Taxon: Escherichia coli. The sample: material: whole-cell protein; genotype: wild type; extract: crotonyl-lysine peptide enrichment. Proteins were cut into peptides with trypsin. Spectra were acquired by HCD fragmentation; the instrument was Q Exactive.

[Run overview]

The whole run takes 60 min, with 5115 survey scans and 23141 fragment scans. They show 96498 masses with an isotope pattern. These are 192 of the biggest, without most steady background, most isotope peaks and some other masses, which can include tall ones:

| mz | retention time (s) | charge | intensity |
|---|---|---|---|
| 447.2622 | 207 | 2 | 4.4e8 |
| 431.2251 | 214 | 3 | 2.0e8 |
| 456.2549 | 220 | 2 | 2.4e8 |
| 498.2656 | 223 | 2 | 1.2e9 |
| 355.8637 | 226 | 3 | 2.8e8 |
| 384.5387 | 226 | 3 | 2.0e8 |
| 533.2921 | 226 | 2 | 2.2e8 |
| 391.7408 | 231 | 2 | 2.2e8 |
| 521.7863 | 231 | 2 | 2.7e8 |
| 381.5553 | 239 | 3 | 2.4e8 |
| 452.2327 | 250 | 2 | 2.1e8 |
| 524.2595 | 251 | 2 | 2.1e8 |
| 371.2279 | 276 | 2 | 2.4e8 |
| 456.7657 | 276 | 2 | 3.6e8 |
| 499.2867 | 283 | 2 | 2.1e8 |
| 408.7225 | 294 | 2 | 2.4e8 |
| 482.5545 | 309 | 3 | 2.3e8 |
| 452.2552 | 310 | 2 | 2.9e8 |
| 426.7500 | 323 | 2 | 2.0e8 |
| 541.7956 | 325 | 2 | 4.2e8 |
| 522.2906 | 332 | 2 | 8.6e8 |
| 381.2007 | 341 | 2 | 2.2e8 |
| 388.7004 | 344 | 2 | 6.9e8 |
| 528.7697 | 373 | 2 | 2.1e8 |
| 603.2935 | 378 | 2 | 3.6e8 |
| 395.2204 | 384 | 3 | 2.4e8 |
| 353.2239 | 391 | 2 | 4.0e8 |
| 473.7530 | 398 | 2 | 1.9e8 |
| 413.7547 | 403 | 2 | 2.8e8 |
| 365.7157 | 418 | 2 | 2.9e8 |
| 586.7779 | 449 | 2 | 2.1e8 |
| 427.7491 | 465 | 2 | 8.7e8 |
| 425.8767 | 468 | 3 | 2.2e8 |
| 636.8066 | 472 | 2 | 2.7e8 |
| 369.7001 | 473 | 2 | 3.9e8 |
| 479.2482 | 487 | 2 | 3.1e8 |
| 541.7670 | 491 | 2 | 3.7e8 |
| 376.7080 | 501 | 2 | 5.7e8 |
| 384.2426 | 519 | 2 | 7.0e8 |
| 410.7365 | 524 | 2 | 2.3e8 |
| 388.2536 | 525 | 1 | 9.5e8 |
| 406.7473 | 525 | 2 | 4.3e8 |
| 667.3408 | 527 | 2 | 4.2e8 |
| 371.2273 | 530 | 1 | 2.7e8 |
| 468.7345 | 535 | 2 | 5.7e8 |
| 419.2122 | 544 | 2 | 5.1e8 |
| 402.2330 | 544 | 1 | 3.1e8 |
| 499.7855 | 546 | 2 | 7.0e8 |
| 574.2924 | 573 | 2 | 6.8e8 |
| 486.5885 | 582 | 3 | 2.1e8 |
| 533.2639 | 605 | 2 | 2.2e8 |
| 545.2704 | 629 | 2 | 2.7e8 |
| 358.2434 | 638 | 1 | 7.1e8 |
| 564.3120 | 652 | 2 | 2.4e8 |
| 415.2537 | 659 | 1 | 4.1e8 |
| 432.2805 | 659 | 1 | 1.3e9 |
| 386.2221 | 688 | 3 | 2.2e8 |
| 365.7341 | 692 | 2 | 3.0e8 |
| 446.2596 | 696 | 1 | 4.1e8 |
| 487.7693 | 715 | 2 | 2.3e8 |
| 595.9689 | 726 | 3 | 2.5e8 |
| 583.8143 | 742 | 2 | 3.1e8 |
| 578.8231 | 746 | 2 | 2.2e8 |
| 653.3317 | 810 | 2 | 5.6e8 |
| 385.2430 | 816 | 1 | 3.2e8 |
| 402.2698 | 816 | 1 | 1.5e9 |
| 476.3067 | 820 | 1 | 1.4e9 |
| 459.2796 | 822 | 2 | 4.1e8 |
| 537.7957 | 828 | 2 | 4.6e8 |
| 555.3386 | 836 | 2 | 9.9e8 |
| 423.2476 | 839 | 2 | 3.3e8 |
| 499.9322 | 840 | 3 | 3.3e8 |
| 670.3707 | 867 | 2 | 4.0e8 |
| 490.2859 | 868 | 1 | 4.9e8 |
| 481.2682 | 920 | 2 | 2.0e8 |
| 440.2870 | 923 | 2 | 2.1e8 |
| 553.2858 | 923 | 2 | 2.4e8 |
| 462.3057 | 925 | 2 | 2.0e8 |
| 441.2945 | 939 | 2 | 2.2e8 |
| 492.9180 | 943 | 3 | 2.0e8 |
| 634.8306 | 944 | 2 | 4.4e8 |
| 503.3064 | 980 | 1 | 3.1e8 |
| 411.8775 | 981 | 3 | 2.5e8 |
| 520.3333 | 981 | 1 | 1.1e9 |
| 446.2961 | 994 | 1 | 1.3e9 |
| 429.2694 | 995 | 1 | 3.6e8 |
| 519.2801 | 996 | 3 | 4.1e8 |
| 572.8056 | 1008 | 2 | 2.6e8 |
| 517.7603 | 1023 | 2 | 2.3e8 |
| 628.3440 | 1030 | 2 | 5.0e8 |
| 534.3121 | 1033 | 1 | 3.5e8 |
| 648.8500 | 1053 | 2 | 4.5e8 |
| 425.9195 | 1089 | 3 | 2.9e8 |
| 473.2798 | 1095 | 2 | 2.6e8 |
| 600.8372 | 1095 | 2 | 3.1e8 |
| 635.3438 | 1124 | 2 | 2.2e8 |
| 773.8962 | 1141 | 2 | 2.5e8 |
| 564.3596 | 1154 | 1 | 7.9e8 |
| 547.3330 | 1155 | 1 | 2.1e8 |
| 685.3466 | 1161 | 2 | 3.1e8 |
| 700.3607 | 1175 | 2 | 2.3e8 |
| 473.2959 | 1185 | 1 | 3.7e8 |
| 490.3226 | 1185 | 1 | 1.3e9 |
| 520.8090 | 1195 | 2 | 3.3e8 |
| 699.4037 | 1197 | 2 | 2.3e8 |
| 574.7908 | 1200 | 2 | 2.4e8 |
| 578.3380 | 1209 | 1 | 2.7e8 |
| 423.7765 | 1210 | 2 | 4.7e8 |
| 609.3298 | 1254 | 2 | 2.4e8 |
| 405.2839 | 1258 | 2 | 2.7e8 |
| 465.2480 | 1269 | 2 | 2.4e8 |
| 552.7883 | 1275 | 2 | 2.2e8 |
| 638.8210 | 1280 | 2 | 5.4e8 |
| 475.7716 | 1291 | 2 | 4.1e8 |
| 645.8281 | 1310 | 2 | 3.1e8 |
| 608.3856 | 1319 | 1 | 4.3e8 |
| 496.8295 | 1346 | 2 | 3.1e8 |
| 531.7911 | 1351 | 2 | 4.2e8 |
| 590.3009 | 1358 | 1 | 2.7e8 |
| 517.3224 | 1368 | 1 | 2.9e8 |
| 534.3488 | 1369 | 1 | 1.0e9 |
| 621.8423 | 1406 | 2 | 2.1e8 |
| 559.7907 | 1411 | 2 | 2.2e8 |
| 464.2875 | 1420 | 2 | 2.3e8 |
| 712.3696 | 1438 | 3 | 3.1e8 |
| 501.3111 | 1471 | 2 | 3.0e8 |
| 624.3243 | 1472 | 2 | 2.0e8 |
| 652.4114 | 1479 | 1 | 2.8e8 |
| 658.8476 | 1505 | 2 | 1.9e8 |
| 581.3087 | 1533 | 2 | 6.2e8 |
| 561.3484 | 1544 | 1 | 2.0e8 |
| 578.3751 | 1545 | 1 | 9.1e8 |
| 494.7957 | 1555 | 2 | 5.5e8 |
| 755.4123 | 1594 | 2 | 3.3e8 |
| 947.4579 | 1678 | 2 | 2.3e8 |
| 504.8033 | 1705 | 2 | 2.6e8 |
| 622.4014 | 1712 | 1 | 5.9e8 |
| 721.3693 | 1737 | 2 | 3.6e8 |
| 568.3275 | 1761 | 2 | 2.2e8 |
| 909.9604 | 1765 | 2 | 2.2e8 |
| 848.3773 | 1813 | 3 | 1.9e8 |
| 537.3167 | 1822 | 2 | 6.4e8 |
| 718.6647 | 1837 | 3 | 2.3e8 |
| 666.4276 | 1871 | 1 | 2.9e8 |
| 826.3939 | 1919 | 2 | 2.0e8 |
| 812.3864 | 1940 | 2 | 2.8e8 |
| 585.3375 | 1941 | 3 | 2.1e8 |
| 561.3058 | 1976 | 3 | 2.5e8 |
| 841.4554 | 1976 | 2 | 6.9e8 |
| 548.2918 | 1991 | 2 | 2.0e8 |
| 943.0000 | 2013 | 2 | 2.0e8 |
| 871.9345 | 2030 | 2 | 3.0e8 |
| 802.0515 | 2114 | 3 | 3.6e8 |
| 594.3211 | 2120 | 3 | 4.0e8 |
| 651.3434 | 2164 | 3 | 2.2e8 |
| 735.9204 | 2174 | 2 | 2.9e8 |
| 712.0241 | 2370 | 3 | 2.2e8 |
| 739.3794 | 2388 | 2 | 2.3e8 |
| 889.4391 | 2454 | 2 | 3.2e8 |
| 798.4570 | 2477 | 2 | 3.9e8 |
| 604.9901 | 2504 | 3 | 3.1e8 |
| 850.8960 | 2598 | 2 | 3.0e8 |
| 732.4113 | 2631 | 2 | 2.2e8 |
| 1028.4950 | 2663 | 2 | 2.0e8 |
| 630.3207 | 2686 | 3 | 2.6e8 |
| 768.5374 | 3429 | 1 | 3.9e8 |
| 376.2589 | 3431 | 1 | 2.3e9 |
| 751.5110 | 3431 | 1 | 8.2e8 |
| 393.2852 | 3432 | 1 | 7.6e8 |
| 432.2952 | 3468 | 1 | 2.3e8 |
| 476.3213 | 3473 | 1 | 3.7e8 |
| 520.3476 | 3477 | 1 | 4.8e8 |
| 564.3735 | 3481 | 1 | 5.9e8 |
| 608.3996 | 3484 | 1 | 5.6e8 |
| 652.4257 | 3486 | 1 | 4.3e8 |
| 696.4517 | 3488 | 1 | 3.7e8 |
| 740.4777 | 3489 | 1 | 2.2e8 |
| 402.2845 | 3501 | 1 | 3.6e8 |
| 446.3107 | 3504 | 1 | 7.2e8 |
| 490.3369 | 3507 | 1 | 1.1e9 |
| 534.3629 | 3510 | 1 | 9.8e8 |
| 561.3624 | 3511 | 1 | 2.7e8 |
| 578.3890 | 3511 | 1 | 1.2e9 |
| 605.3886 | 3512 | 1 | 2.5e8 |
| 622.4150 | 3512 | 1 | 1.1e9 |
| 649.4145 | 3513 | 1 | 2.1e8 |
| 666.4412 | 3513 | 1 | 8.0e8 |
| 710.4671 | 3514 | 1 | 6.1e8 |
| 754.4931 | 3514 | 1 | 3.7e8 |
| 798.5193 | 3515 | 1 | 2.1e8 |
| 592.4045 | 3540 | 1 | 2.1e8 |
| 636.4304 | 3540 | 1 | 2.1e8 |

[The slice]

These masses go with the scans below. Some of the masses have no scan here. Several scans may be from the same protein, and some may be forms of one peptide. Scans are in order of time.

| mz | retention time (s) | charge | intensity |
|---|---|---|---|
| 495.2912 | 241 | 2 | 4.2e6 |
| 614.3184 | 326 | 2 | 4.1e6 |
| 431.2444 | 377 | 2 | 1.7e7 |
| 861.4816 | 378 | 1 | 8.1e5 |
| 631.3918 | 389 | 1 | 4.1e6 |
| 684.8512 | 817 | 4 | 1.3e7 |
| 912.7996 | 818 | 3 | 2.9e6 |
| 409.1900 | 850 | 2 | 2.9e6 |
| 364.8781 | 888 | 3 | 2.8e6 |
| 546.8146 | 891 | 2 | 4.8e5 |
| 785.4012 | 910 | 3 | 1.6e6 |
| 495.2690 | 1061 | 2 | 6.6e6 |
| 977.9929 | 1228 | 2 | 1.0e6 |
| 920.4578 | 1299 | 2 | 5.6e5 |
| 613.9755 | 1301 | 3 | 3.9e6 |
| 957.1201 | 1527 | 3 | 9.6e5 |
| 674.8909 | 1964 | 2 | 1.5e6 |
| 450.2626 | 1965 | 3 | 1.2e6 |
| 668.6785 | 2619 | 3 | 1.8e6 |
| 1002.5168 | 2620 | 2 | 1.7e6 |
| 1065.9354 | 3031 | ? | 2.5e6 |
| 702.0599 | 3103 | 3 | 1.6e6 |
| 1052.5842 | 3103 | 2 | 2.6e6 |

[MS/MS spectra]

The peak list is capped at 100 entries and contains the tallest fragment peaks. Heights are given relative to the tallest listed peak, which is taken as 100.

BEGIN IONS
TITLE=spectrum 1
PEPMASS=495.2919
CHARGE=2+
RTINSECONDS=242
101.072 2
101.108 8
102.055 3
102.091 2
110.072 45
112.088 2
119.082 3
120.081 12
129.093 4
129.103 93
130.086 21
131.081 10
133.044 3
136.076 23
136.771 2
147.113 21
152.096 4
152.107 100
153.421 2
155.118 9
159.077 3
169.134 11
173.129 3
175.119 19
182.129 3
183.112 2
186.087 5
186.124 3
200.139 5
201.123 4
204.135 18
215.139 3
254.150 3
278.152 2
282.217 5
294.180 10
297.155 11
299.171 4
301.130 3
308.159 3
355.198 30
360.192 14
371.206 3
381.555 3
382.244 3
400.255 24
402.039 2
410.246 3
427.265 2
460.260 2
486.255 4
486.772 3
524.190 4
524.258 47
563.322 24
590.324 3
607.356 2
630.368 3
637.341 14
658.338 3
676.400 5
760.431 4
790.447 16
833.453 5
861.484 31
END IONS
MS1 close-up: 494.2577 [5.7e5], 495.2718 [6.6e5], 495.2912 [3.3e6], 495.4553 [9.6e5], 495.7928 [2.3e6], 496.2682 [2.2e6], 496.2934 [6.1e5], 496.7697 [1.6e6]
Proposed sequence: KANIYK(+68.03)GK (prob. 0.99)
What each peak is:
  147.113 y1
  204.135 y2
  400.255 y3
  563.322 y4
  676.400 y5
  790.447 y6
  861.484 y7
  200.139 b2
  427.265 b4
  590.324 b5
  129.103 y1-H2O
  130.086 y1-NH3
  186.124 y2-H2O
  382.244 y3-H2O
  182.129 b2-H2O
  183.112 b2-NH3
  297.155 b3-NH3
  410.246 b4-NH3
  101.108 a1
  486.772 precursor-NH3(2+)
  299.171 internal ANI
  136.076 immonium Y

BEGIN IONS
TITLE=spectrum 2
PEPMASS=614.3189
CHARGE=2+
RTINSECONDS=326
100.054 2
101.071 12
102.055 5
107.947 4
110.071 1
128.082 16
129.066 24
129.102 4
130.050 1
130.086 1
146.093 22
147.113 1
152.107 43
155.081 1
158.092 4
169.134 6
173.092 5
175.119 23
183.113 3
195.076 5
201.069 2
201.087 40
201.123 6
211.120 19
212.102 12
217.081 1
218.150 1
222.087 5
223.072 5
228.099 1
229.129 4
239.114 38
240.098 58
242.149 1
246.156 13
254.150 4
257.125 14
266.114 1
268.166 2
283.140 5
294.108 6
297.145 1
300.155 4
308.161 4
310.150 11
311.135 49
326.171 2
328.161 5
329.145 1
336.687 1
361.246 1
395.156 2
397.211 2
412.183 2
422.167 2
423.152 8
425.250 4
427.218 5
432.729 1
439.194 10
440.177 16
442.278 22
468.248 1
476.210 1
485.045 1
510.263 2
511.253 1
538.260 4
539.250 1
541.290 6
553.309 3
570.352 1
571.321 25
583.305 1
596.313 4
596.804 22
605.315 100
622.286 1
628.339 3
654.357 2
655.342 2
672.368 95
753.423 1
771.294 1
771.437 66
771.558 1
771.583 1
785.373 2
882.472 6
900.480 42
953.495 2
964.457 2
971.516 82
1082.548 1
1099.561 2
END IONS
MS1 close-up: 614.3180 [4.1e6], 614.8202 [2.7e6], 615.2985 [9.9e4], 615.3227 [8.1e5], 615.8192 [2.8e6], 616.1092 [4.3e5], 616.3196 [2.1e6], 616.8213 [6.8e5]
Proposed sequence: QQAEVTEK(+68.03)AR (prob. 0.99)
What each peak is:
  175.119 y1
  246.156 y2
  442.278 y3
  571.321 y4
  672.368 y5
  336.687 y5(2+)
  771.437 y6
  900.480 y7
  971.516 y8
  257.125 b2
  328.161 b3
  158.092 y1-NH3
  425.250 y3-NH3
  553.309 y4-H2O
  654.357 y5-H2O
  655.342 y5-NH3
  753.423 y6-H2O
  882.472 y7-H2O
  1082.548 y9-NH3
  541.290 y9-H2O(2+)
  239.114 b2-H2O
  240.098 b2-NH3
  310.150 b3-H2O
  311.135 b3-NH3
  439.194 b4-H2O
  440.177 b4-NH3
  538.260 b5-H2O
  539.250 b5-NH3
  101.071 a1
  229.129 a2
  605.315 precursor-H2O(2+)
  173.092 internal AE-CO
  183.113 internal VT-H2O
  201.087 internal AE
  201.123 internal VT
  268.166 internal K(+68.03)A
  300.155 internal AEV
  308.161 internal EK(+68.03)-H2O
  326.171 internal EK(+68.03)
  329.145 internal QAE
  397.211 internal EK(+68.03)A
  427.218 internal TEK(+68.03)
  102.055 immonium E

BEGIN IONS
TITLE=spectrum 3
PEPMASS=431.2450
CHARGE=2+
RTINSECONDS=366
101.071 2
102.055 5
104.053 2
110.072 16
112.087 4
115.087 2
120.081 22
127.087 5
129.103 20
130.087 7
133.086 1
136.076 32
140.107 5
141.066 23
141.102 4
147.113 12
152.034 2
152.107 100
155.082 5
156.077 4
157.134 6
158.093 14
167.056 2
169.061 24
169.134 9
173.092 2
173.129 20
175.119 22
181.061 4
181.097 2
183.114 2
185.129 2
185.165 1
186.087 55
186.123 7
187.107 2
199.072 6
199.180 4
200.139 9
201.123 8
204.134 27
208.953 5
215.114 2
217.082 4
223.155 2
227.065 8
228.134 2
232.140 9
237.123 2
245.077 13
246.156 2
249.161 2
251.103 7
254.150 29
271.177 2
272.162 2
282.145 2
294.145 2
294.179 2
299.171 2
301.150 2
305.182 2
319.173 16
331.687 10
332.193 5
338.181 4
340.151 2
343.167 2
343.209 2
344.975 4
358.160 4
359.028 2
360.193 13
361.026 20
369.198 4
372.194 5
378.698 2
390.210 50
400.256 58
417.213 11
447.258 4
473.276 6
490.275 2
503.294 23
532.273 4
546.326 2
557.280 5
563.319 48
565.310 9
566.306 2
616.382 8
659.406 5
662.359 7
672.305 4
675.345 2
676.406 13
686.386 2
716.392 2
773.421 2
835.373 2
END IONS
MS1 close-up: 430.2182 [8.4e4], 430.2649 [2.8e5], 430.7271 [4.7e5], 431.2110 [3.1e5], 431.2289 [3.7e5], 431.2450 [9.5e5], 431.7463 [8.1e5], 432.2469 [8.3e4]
Against scan 1, the neutral mass is about 128.09 Da lighter. Recurring here: scan 1's y1, y2, y3, y4 and y5. Moved by the same mass: that scan's b4 to 299.171 (b3 here).
Proposed sequence: ANIYK(+68.03)GK (prob. 0.99)
What each peak is:
  147.113 y1
  204.134 y2
  400.256 y3
  563.319 y4
  676.406 y5
  186.087 b2
  299.171 b3
  129.103 y1-H2O
  130.087 y1-NH3
  186.123 y2-H2O
  187.107 y2-NH3
  773.421 y6-NH3
  169.061 b2-NH3
  282.145 b3-NH3
  158.093 a2
  271.177 a3
  417.213 internal YK(+68.03)G
  473.276 internal IYK(+68.03)
  136.076 immonium Y

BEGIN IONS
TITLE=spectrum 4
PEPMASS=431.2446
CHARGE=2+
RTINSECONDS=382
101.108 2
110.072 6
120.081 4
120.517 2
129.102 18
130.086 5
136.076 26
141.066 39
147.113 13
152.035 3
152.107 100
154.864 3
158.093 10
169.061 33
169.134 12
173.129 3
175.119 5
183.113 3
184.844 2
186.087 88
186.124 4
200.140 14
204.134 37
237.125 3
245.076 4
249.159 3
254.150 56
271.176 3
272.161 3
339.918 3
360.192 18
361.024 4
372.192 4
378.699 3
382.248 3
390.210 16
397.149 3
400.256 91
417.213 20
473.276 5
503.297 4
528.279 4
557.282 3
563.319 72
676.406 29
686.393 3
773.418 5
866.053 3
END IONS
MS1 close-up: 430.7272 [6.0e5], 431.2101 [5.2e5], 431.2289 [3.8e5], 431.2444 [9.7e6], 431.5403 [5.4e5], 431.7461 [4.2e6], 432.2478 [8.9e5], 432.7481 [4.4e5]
Same precursor as scan 3 and at about the same time. Recurring here: that scan's b2, y1, y2, y3, y4 and y5.
Proposed sequence: ANIYK(+68.03)GK (prob. 0.99)
What each peak is:
  147.113 y1
  204.134 y2
  400.256 y3
  563.319 y4
  676.406 y5
  186.087 b2
  129.102 y1-H2O
  130.086 y1-NH3
  186.124 y2-H2O
  382.248 y3-H2O
  773.418 y6-NH3
  169.061 b2-NH3
  158.093 a2
  271.176 a3
  254.150 internal K(+68.03)G
  360.192 internal YK(+68.03)
  417.213 internal YK(+68.03)G
  473.276 internal IYK(+68.03)
  101.108 immonium K
  136.076 immonium Y

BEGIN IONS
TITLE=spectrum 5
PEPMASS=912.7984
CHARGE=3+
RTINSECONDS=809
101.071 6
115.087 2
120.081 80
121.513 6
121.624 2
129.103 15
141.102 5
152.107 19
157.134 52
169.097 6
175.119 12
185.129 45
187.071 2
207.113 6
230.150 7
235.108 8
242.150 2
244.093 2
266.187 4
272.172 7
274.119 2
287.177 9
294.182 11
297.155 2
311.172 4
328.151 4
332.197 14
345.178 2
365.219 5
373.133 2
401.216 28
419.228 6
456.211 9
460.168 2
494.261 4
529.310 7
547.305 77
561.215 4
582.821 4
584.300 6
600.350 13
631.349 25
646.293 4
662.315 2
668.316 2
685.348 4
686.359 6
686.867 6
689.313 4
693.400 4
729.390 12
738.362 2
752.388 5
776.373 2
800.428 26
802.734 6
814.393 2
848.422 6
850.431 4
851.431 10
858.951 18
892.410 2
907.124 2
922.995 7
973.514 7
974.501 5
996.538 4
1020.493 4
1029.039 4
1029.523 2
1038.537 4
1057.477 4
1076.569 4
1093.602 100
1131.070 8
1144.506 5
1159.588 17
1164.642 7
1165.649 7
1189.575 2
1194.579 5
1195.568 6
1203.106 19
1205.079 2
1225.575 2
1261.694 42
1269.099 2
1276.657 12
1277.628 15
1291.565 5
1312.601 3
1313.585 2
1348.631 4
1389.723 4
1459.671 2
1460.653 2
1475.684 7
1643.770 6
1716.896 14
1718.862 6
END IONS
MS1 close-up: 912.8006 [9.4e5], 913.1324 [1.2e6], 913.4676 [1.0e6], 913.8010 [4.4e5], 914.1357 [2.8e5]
Proposed sequence: ALFSGGEETKPTEQPAPK(+68.03)AEAKPER (prob. 0.99)
What each peak is:
  175.119 y1
  401.216 y3
  529.310 y4
  600.350 y5
  729.390 y6
  800.428 y7
  996.538 y8
  1093.602 y9
  547.305 y9(2+)
  1164.642 y10
  582.821 y10(2+)
  1261.694 y11
  631.349 y11(2+)
  1716.896 y15
  858.951 y15(2+)
  922.995 y16(2+)
  973.514 y17(2+)
  1131.070 y20(2+)
  1159.588 y21(2+)
  1203.106 y22(2+)
  851.431 y23(3+)
  185.129 b2
  332.197 b3
  419.228 b4
  662.315 b7
  892.410 b9
  1020.493 b10
  1475.684 b14
  738.362 b14(2+)
  1643.770 b16
  1076.569 y9-NH3
  686.867 y12-NH3(2+)
  850.431 y15-NH3(2+)
  1029.039 y18-H2O(2+)
  1029.523 y18-NH3(2+)
  1194.579 y22-NH3(2+)
  157.134 a2
  907.124 precursor-NH3(3+)
  141.102 internal PA-CO
  169.097 internal PA
  187.071 internal GE
  207.113 internal FS-CO
  230.150 internal TK
  235.108 internal FS
  244.093 internal GGE
  266.187 internal PK(+68.03)-CO
  294.182 internal PK(+68.03)
  297.155 internal QPA
  328.151 internal PTE
  365.219 internal APK(+68.03)
  373.133 internal GGEE
  456.211 internal PTEQ
  494.261 internal PK(+68.03)AE
  101.071 immonium Q
  120.081 immonium F
  1165.649 y10 iso1

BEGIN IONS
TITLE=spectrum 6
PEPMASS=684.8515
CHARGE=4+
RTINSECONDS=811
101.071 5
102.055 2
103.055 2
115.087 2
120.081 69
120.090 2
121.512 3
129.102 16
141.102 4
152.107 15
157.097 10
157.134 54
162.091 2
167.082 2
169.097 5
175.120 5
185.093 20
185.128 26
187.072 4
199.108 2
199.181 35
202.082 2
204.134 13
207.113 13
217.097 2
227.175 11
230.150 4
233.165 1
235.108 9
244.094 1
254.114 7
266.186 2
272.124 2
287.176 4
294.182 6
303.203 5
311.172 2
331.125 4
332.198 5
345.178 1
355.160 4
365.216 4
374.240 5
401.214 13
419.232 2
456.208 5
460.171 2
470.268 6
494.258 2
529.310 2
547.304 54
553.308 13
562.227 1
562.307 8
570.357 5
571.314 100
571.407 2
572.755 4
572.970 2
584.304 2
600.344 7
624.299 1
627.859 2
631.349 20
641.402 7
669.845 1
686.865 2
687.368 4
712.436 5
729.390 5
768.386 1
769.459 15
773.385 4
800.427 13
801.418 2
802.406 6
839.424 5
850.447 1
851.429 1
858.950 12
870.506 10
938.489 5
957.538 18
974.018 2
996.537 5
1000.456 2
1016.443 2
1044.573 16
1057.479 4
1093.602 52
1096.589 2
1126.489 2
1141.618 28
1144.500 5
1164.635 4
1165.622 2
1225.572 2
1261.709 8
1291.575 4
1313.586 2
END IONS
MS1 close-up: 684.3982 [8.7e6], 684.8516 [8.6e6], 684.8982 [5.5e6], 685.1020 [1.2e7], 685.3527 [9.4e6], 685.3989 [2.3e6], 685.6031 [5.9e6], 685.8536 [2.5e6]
Same neutral mass as scan 5, at another charge and at about the same time. Shared peaks include that scan's y7, y8, y9, y9(2+), y10, y11(2+), y15(2+) and y23(3+).
Proposed sequence: ALFSGGEETKPTEQPAPK(+68.03)AEAKPER (prob. 0.99)
What each peak is:
  175.120 y1
  401.214 y3
  529.310 y4
  600.344 y5
  729.390 y6
  800.427 y7
  996.537 y8
  1093.602 y9
  547.304 y9(2+)
  1164.635 y10
  631.349 y11(2+)
  858.950 y15(2+)
  572.970 y15(3+)
  773.385 y21(3+)
  802.406 y22(3+)
  851.429 y23(3+)
  185.128 b2
  332.198 b3
  419.232 b4
  686.865 y12-NH3(2+)
  801.418 y14-H2O(2+)
  850.447 y15-NH3(2+)
  157.134 a2
  141.102 internal PA-CO
  169.097 internal PA
  187.072 internal GE
  199.108 internal PT
  202.082 internal SGG
  207.113 internal FS-CO
  217.097 internal FS-H2O
  230.150 internal TK
  235.108 internal FS
  244.094 internal GGE
  254.114 internal AEA-H2O
  266.186 internal PK(+68.03)-CO
  272.124 internal AEA
  294.182 internal PK(+68.03)
  331.125 internal SGGE
  355.160 internal EQP
  365.216 internal APK(+68.03)
  456.208 internal PTEQ
  494.258 internal PK(+68.03)AE
  624.299 internal PTEQPA
  101.071 immonium Q
  102.055 immonium E
  120.081 immonium F

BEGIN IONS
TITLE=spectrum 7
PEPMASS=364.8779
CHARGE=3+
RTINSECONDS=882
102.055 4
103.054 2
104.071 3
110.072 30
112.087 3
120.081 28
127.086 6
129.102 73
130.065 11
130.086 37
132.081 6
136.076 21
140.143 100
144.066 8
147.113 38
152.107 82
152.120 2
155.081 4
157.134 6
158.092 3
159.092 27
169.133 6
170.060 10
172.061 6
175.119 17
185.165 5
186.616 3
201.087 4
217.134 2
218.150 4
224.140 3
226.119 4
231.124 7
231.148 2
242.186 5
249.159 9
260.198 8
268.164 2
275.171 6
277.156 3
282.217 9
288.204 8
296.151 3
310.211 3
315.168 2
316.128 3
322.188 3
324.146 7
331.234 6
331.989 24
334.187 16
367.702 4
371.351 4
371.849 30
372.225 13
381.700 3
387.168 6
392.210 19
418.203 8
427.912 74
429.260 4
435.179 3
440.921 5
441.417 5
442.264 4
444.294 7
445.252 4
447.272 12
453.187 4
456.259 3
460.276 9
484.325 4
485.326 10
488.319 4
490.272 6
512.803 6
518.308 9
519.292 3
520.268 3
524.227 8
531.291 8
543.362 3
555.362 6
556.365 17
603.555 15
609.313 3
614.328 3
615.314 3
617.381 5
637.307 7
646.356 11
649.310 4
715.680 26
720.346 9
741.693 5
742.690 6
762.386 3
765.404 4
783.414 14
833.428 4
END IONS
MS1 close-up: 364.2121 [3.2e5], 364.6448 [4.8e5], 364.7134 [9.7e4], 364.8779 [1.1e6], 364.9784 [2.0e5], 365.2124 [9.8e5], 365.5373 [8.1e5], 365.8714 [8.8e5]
Proposed sequence: LK(+68.03)HWEAIK (prob. 0.99)
What each peak is:
  147.113 y1
  260.198 y2
  331.234 y3
  460.276 y4
  646.356 y5
  783.414 y6
  392.210 y6(2+)
  490.272 y7(2+)
  310.211 b2
  447.272 b3
  224.140 b3(2+)
  762.386 b5
  381.700 b5(2+)
  833.428 b6
  129.102 y1-H2O
  130.086 y1-NH3
  242.186 y2-H2O
  442.264 y4-H2O
  315.168 y5-NH3(2+)
  765.404 y6-H2O
  429.260 b3-H2O
  282.217 a2
  387.168 internal WEA
  435.179 internal HWE-H2O
  453.187 internal HWE
  520.268 internal K(+68.03)HW
  524.227 internal HWEA
  649.310 internal K(+68.03)HWE
  102.055 immonium E
  110.072 immonium H
  159.092 immonium W

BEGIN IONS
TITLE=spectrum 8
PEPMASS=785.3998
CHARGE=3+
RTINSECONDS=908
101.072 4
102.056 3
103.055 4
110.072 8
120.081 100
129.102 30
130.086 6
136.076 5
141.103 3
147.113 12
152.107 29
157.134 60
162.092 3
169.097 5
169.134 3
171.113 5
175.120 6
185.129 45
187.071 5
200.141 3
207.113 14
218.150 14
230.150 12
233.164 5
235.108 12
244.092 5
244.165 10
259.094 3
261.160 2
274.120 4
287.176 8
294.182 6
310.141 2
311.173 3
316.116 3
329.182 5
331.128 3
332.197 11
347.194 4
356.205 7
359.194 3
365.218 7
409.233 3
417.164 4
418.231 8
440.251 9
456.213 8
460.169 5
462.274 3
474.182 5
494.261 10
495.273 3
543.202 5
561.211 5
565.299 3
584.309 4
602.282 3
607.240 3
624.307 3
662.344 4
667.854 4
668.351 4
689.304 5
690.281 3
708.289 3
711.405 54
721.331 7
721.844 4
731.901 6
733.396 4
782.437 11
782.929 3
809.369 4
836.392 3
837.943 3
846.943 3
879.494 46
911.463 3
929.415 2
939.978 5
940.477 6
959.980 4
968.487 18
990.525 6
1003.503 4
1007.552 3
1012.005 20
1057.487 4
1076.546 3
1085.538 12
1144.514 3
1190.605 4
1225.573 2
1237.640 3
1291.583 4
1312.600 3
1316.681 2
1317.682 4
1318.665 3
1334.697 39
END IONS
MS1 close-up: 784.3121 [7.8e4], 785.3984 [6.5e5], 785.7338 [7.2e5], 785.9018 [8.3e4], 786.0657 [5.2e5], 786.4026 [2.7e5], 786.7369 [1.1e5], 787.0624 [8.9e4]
Compared with scan 5, this peptide measures about 382.20 Da lighter. The peaks in common include scan 5's b2 and b3. Shifted by that mass: scan 5's y4 to 147.113 (y1 here), y5 to 218.150 (y2 here), y6 to 347.194 (y3 here), y7 to 418.231 (y4 here), y9 to 711.405 (y6 here).
Proposed sequence: ALFSGGEETKPTEQPAPK(+68.03)AEAK (prob. 0.90)
What each peak is:
  147.113 y1
  218.150 y2
  347.194 y3
  418.231 y4
  711.405 y6
  356.205 y6(2+)
  782.437 y7
  879.494 y8
  440.251 y8(2+)
  1007.552 y9
  1237.640 y11
  1334.697 y12
  667.854 y12(2+)
  731.901 y13(2+)
  846.943 y15(2+)
  911.463 y16(2+)
  939.978 y17(2+)
  968.487 y18(2+)
  1012.005 y19(2+)
  1085.538 y20(2+)
  185.129 b2
  332.197 b3
  129.102 y1-H2O
  130.086 y1-NH3
  200.141 y2-H2O
  329.182 y3-H2O
  990.525 y9-NH3
  495.273 y9-H2O(2+)
  1316.681 y12-H2O
  1317.682 y12-NH3
  837.943 y15-H2O(2+)
  959.980 b18-H2O(2+)
  157.134 a2
  141.103 internal PA-CO
  169.097 internal PA
  187.071 internal GE
  207.113 internal FS-CO
  230.150 internal TK
  233.164 internal LF-CO
  235.108 internal FS
  244.092 internal GGE
  259.094 internal EE
  261.160 internal LF
  294.182 internal PK(+68.03)
  316.116 internal GEE
  331.128 internal SGGE
  359.194 internal ETK
  365.218 internal APK(+68.03)
  417.164 internal GEET
  456.213 internal PTEQ
  462.274 internal PAPK(+68.03)
  494.261 internal PK(+68.03)AE
  565.299 internal PK(+68.03)AEA
  101.072 immonium Q
  102.056 immonium E
  120.081 immonium F
  668.351 y12(2+) iso1
  940.477 y17(2+) iso1

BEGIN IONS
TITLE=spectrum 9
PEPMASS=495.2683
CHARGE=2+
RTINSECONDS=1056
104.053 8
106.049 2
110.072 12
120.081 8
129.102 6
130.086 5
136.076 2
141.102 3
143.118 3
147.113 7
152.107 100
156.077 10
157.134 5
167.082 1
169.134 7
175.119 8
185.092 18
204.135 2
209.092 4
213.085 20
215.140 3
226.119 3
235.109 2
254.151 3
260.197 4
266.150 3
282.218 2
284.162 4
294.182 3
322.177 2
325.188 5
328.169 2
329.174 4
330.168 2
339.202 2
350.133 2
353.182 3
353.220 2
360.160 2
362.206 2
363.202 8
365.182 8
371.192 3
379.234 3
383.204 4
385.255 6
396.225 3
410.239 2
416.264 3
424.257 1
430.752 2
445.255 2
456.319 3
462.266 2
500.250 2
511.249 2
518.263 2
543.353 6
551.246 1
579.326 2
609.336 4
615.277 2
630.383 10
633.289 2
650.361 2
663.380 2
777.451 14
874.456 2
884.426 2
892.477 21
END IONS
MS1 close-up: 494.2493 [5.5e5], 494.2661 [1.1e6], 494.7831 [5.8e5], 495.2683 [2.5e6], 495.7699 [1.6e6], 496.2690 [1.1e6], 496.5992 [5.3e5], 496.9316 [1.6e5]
Proposed sequence: PDFSSK(+68.03)IK (prob. 0.90)
What each peak is:
  147.113 y1
  260.197 y2
  456.319 y3
  543.353 y4
  630.383 y5
  777.451 y6
  892.477 y7
  213.085 b2
  360.160 b3
  129.102 y1-H2O
  130.086 y1-NH3
  185.092 a2
  350.133 internal DFS
  353.182 internal SSK(+68.03)-H2O
  371.192 internal SSK(+68.03)
  518.263 internal FSSK(+68.03)
  120.081 immonium F

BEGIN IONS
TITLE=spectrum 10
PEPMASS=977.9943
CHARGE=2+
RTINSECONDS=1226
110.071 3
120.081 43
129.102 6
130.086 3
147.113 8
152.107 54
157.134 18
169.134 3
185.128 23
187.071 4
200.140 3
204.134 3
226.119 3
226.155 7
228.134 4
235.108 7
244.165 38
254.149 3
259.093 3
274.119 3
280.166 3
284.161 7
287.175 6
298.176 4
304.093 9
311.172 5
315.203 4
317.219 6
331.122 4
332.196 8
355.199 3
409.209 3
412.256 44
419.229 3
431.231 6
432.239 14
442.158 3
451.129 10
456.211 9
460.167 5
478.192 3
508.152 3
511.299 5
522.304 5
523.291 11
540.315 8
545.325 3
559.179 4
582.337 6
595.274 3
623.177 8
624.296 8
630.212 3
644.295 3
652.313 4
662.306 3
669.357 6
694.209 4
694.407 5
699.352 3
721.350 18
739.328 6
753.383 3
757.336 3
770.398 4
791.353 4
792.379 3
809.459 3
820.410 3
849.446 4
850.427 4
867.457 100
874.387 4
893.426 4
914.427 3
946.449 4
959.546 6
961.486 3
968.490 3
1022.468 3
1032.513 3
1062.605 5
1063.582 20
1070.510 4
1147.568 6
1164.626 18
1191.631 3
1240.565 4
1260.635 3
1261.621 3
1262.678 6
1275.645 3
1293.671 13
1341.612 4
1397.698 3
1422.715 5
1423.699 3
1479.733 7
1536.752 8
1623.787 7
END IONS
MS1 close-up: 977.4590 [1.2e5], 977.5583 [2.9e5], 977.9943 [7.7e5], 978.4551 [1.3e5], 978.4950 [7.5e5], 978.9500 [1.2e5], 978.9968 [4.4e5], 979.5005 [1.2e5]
Against scan 8, the neutral mass is about 399.20 Da lighter. The peaks in common include that scan's b2, b3 and y1.
Proposed sequence: ALFSGGEETK(+68.03)PTEQPAPK (prob. 0.99)
What each peak is:
  147.113 y1
  244.165 y2
  315.203 y3
  412.256 y4
  540.315 y5
  669.357 y6
  770.398 y7
  867.457 y8
  1063.582 y9
  1164.626 y10
  1293.671 y11
  1422.715 y12
  1479.733 y13
  1536.752 y14
  1623.787 y15
  185.128 b2
  332.196 b3
  419.229 b4
  791.353 b8
  129.102 y1-H2O
  130.086 y1-NH3
  226.155 y2-H2O
  298.176 y3-NH3
  523.291 y5-NH3
  753.383 y7-NH3
  849.446 y8-H2O
  850.427 y8-NH3
  874.387 b9-H2O
  1070.510 b10-H2O
  157.134 a2
  187.071 internal GE
  226.119 internal QP
  235.108 internal FS
  259.093 internal EE
  331.122 internal SGGE
  456.211 internal PTEQ
  624.296 internal PTEQPA
  120.081 immonium F

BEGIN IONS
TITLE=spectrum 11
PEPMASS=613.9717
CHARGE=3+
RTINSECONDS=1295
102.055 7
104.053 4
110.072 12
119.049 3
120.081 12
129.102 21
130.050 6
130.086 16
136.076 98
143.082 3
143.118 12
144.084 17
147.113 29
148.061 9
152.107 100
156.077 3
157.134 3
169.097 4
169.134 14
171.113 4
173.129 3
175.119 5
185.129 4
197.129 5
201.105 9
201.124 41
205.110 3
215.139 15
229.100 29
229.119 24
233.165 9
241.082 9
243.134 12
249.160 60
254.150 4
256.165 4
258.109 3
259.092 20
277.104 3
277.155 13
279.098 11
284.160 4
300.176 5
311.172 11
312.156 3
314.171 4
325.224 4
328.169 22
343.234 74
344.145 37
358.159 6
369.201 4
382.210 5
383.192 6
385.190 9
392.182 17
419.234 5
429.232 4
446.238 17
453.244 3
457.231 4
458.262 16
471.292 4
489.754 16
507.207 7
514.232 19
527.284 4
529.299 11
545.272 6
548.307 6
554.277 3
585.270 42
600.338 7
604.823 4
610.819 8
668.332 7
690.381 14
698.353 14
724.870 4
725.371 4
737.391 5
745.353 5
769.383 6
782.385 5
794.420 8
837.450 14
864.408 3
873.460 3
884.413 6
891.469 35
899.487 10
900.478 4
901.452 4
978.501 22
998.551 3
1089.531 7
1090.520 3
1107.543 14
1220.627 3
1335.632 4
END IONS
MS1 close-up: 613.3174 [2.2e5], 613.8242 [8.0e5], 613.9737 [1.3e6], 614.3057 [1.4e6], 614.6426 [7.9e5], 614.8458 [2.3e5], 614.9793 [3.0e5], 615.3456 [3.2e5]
Proposed sequence: LYDLDIESPGHEQK(+68.03)K (prob. 0.90)
What each peak is:
  147.113 y1
  343.234 y2
  471.292 y3
  600.338 y4
  737.391 y5
  369.201 y5(2+)
  794.420 y6
  891.469 y7
  446.238 y7(2+)
  978.501 y8
  489.754 y8(2+)
  1107.543 y9
  554.277 y9(2+)
  1220.627 y10
  610.819 y10(2+)
  668.332 y11(2+)
  724.870 y12(2+)
  782.385 y13(2+)
  277.155 b2
  392.182 b3
  129.102 y1-H2O
  130.086 y1-NH3
  325.224 y2-H2O
  873.460 y7-H2O
  1089.531 y9-H2O
  1090.520 y9-NH3
  545.272 y9-H2O(2+)
  249.160 a2
  344.145 internal DLD
  358.159 internal DIE
  457.231 internal DLDI
  507.207 internal YDLD
  102.055 immonium E
  110.072 immonium H
  136.076 immonium Y
  725.371 y12(2+) iso1

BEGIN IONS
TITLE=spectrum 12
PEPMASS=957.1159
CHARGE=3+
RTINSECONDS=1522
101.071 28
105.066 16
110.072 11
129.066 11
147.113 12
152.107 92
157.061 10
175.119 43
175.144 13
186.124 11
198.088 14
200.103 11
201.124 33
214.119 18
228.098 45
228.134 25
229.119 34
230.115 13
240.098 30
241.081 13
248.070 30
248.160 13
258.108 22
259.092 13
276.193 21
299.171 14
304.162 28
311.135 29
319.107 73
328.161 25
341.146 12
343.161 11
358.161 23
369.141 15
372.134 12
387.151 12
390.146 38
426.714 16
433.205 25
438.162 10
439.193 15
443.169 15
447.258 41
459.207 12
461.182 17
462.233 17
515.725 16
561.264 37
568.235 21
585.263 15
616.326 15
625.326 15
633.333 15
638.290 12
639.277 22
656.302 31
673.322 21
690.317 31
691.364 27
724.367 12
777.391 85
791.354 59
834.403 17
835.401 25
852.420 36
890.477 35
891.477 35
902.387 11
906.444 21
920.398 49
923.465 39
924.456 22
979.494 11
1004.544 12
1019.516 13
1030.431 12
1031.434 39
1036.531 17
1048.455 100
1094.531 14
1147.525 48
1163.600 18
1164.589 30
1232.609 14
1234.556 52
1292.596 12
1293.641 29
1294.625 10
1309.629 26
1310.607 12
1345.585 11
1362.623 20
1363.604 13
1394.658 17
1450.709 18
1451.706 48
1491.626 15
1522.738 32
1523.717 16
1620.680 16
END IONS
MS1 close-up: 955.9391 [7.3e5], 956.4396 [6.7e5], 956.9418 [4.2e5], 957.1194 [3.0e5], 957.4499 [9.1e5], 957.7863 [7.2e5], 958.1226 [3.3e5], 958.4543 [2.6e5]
Proposed sequence: QAQQEAK(+68.03)ALNVEEQSVQETEQEER (prob. 0.99)
What each peak is:
  175.119 y1
  304.162 y2
  433.205 y3
  561.264 y4
  791.354 y6
  920.398 y7
  1048.455 y8
  1147.525 y9
  1234.556 y10
  1362.623 y11
  200.103 b2
  328.161 b3
  585.263 b5
  656.302 b6
  852.420 b7
  426.714 b7(2+)
  923.465 b8
  462.233 b8(2+)
  625.326 b11(2+)
  902.387 y7-H2O
  1031.434 y8-NH3
  515.725 y8-H2O(2+)
  1345.585 y11-NH3
  311.135 b3-NH3
  439.193 b4-NH3
  568.235 b5-NH3
  638.290 b6-H2O
  639.277 b6-NH3
  835.401 b7-NH3
  1019.516 b9-NH3
  616.326 b11-H2O(2+)
  101.071 a1
  186.124 internal NV-CO
  201.124 internal VE-CO
  214.119 internal NV
  228.134 internal LN
  229.119 internal VE
  230.115 internal QE-CO
  240.098 internal QE-H2O
  241.081 internal EE-H2O
  258.108 internal QE
  259.092 internal EE
  299.171 internal ALN
  343.161 internal NVE
  358.161 internal VEE
  369.141 internal EEQ-H2O
  387.151 internal EEQ

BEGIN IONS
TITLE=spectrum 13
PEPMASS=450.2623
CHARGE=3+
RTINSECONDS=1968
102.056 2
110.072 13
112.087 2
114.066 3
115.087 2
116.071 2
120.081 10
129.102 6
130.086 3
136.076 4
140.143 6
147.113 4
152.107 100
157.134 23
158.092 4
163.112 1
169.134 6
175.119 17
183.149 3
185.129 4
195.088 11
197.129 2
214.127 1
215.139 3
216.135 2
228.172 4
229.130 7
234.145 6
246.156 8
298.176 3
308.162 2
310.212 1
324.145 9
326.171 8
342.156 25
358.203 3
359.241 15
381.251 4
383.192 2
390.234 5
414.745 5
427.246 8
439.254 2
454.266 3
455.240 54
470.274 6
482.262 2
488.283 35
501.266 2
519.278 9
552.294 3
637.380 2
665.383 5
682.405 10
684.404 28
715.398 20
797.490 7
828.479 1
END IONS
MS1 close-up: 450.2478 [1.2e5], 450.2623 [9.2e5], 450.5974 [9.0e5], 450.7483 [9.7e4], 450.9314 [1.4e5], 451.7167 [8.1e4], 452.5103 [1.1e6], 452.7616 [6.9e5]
Proposed sequence: HGFLPLK(+68.03)EIAR (prob. 0.99)
What each peak is:
  175.119 y1
  246.156 y2
  359.241 y3
  488.283 y4
  684.404 y5
  797.490 y6
  195.088 b2
  342.156 b3
  455.240 b4
  552.294 b5
  665.383 b6
  158.092 y1-NH3
  229.130 y2-NH3
  470.274 y4-H2O
  324.145 b3-H2O
  427.246 a4
  637.380 a6
  157.134 internal IA-CO
  185.129 internal IA
  298.176 internal K(+68.03)E-CO
  308.162 internal K(+68.03)E-H2O
  310.212 internal LK(+68.03)
  326.171 internal K(+68.03)E
  439.254 internal LK(+68.03)E
  102.056 immonium E
  110.072 immonium H
  112.087 immonium R-NH3
  120.081 immonium F

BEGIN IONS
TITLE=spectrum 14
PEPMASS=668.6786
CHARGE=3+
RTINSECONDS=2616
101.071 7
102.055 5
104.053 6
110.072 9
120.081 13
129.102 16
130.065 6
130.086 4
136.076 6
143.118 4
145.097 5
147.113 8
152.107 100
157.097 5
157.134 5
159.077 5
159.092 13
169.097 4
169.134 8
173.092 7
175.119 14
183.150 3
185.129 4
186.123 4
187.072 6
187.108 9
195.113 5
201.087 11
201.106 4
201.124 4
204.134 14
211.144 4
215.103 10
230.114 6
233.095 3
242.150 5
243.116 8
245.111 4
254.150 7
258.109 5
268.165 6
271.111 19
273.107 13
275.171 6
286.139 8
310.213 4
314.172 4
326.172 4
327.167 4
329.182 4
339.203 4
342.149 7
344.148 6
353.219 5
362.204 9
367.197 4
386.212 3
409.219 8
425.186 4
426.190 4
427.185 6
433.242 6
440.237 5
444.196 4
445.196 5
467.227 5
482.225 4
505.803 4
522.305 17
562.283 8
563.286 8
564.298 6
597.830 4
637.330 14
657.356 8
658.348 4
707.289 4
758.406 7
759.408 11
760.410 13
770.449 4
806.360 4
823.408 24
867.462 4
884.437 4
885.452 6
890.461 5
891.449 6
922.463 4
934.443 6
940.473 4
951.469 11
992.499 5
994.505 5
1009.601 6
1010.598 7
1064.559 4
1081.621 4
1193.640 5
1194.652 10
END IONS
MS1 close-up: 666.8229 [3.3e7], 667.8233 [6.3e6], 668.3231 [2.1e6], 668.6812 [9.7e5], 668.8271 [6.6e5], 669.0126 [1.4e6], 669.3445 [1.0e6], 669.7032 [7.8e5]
Proposed sequence: TAGVGK(+68.03)SAEALQWDLSFR (prob. 0.99)
What each peak is:
  175.119 y1
  409.219 y3
  522.305 y4
  637.330 y5
  823.408 y6
  951.469 y7
  1064.559 y8
  173.092 b2
  230.114 b3
  329.182 b4
  940.473 b10
  934.443 y7-NH3
  922.463 b10-H2O
  145.097 a2
  314.172 internal EAL
  353.219 internal VGK(+68.03)
  101.071 immonium Q
  102.055 immonium E
  120.081 immonium F
  159.092 immonium W

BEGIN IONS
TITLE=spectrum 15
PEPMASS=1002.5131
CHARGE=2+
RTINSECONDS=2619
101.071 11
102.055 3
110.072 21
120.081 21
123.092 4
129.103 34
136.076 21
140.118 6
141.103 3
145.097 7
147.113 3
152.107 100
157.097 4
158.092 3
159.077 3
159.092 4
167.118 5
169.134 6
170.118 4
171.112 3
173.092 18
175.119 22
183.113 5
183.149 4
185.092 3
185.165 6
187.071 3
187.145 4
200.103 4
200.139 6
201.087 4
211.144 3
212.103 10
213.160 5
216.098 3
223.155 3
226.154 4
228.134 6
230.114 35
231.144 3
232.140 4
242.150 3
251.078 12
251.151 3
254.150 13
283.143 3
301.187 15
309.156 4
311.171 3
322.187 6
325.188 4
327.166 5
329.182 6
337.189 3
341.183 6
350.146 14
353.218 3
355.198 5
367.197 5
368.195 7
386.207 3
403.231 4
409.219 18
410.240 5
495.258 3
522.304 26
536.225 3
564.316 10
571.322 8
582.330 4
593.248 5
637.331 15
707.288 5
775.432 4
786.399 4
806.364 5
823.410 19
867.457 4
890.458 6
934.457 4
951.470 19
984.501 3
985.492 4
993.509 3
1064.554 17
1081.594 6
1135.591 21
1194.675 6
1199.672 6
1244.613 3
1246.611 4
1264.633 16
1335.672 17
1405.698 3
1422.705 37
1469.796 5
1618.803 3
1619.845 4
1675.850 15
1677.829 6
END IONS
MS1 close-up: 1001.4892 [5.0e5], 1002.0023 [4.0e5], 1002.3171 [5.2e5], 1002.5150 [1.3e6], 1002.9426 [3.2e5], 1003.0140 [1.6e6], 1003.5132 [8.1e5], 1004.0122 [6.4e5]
Same neutral mass as scan 14, in a different charge state and at about the same time. Recurring here: scan 14's b4, y1, y3, y4, y5, y6, y7 and y8.
Proposed sequence: TAGVGK(+68.03)SAEALQWDLSFR (prob. 0.99)
What each peak is:
  175.119 y1
  322.187 y2
  409.219 y3
  522.304 y4
  637.331 y5
  823.410 y6
  951.470 y7
  1064.554 y8
  1135.591 y9
  1264.633 y10
  1335.672 y11
  1422.705 y12
  1675.850 y14
  173.092 b2
  230.114 b3
  329.182 b4
  386.207 b5
  582.330 b6
  158.092 y1-NH3
  212.103 b3-H2O
  311.171 b4-H2O
  368.195 b5-H2O
  564.316 b6-H2O
  145.097 a2
  301.187 a4
  993.509 precursor-H2O(2+)
  129.103 internal GV-CO
  157.097 internal GV
  159.077 internal SA
  201.087 internal AE
  226.154 internal GK(+68.03)-CO
  228.134 internal AGV
  242.150 internal LQ
  254.150 internal GK(+68.03)
  337.189 internal K(+68.03)SA-H2O
  341.183 internal GK(+68.03)S
  353.218 internal VGK(+68.03)
  355.198 internal K(+68.03)SA
  410.240 internal GVGK(+68.03)
  101.071 immonium Q
  102.055 immonium E
  120.081 immonium F
  159.092 immonium W

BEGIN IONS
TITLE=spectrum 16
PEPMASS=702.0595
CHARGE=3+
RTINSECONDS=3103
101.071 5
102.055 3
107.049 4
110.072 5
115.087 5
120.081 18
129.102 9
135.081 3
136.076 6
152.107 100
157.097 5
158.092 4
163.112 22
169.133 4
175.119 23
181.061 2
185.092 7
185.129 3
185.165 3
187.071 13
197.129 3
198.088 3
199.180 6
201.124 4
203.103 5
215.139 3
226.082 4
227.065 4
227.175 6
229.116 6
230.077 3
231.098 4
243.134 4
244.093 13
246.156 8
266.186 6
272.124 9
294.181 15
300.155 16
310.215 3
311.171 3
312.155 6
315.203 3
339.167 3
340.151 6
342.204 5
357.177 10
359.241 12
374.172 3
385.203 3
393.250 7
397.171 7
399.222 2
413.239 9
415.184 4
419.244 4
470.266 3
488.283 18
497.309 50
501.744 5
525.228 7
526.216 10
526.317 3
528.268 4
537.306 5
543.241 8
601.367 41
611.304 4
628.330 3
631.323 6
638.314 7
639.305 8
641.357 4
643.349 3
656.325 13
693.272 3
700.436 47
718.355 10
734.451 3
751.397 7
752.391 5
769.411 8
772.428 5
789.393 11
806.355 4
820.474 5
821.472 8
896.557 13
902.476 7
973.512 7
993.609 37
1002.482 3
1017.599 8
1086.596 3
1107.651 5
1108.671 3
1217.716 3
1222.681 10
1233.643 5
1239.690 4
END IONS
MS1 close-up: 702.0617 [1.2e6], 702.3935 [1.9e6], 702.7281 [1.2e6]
Proposed sequence: QDIGEILIDNPK(+68.03)VLELAR (prob. 0.99)
What each peak is:
  175.119 y1
  246.156 y2
  359.241 y3
  488.283 y4
  601.367 y5
  700.436 y6
  896.557 y7
  993.609 y8
  497.309 y8(2+)
  1107.651 y9
  1222.681 y10
  244.093 b2
  357.177 b3
  543.241 b5
  656.325 b6
  769.411 b7
  158.092 y1-NH3
  342.204 y6-NH3(2+)
  226.082 b2-H2O
  227.065 b2-NH3
  339.167 b3-H2O
  340.151 b3-NH3
  397.171 b4-NH3
  525.228 b5-H2O
  526.216 b5-NH3
  638.314 b6-H2O
  639.305 b6-NH3
  751.397 b7-H2O
  101.071 a1
  628.330 a6
  185.129 internal LA
  187.071 internal GE
  199.180 internal IL-CO
  215.139 internal EI-CO
  227.175 internal IL
  230.077 internal DN
  243.134 internal EI
  266.186 internal PK(+68.03)-CO
  294.181 internal PK(+68.03)
  300.155 internal IGE
  393.250 internal PK(+68.03)V
  413.239 internal IGEI
  415.184 internal DIGE
  102.055 immonium E

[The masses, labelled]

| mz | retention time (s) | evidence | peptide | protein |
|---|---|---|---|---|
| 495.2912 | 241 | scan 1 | KANIYK(+68.03)GK | rne |
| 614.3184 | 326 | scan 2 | QQAEVTEK(+68.03)AR | rne |
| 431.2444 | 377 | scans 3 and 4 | ANIYK(+68.03)GK | rne |
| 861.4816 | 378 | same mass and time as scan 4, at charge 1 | ANIYK(+68.03)GK | rne |
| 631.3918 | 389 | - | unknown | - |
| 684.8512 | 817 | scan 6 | ALFSGGEETKPTEQPAPK(+68.03)AEAKPER | rne |
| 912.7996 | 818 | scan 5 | ALFSGGEETKPTEQPAPK(+68.03)AEAKPER | rne |
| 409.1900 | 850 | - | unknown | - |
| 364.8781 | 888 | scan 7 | LK(+68.03)HWEAIK | rne |
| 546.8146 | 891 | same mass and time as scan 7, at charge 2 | LK(+68.03)HWEAIK | rne |
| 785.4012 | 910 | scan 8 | ALFSGGEETKPTEQPAPK(+68.03)AEAK | rne |
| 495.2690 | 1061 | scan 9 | PDFSSK(+68.03)IK | rne |
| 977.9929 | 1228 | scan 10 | ALFSGGEETK(+68.03)PTEQPAPK | rne |
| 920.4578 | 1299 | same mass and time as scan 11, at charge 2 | LYDLDIESPGHEQK(+68.03)K | rne |
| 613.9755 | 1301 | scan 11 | LYDLDIESPGHEQK(+68.03)K | rne |
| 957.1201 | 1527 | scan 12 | QAQQEAK(+68.03)ALNVEEQSVQETEQEER | rne |
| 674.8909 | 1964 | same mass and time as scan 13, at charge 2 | HGFLPLK(+68.03)EIAR | rne |
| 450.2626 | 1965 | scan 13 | HGFLPLK(+68.03)EIAR | rne |
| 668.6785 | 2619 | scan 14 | TAGVGK(+68.03)SAEALQWDLSFR | rne |
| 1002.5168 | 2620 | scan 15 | TAGVGK(+68.03)SAEALQWDLSFR | rne |
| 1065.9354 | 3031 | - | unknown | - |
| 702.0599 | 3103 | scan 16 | QDIGEILIDNPK(+68.03)VLELAR | rne |
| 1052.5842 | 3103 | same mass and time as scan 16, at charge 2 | QDIGEILIDNPK(+68.03)VLELAR | rne |

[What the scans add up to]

- Scans 1, 2, 3, 4, 5, 6, 7, 8, 9, 10, 11, 12, 13, 14, 15 and 16: 13 peptides of Ribonuclease E (rne, P21513). These scans cover residues 24-45, 65-75, 170-195, 224-241, 250-257, 580-604, 658-667 and 689-712 of its 1061 residues.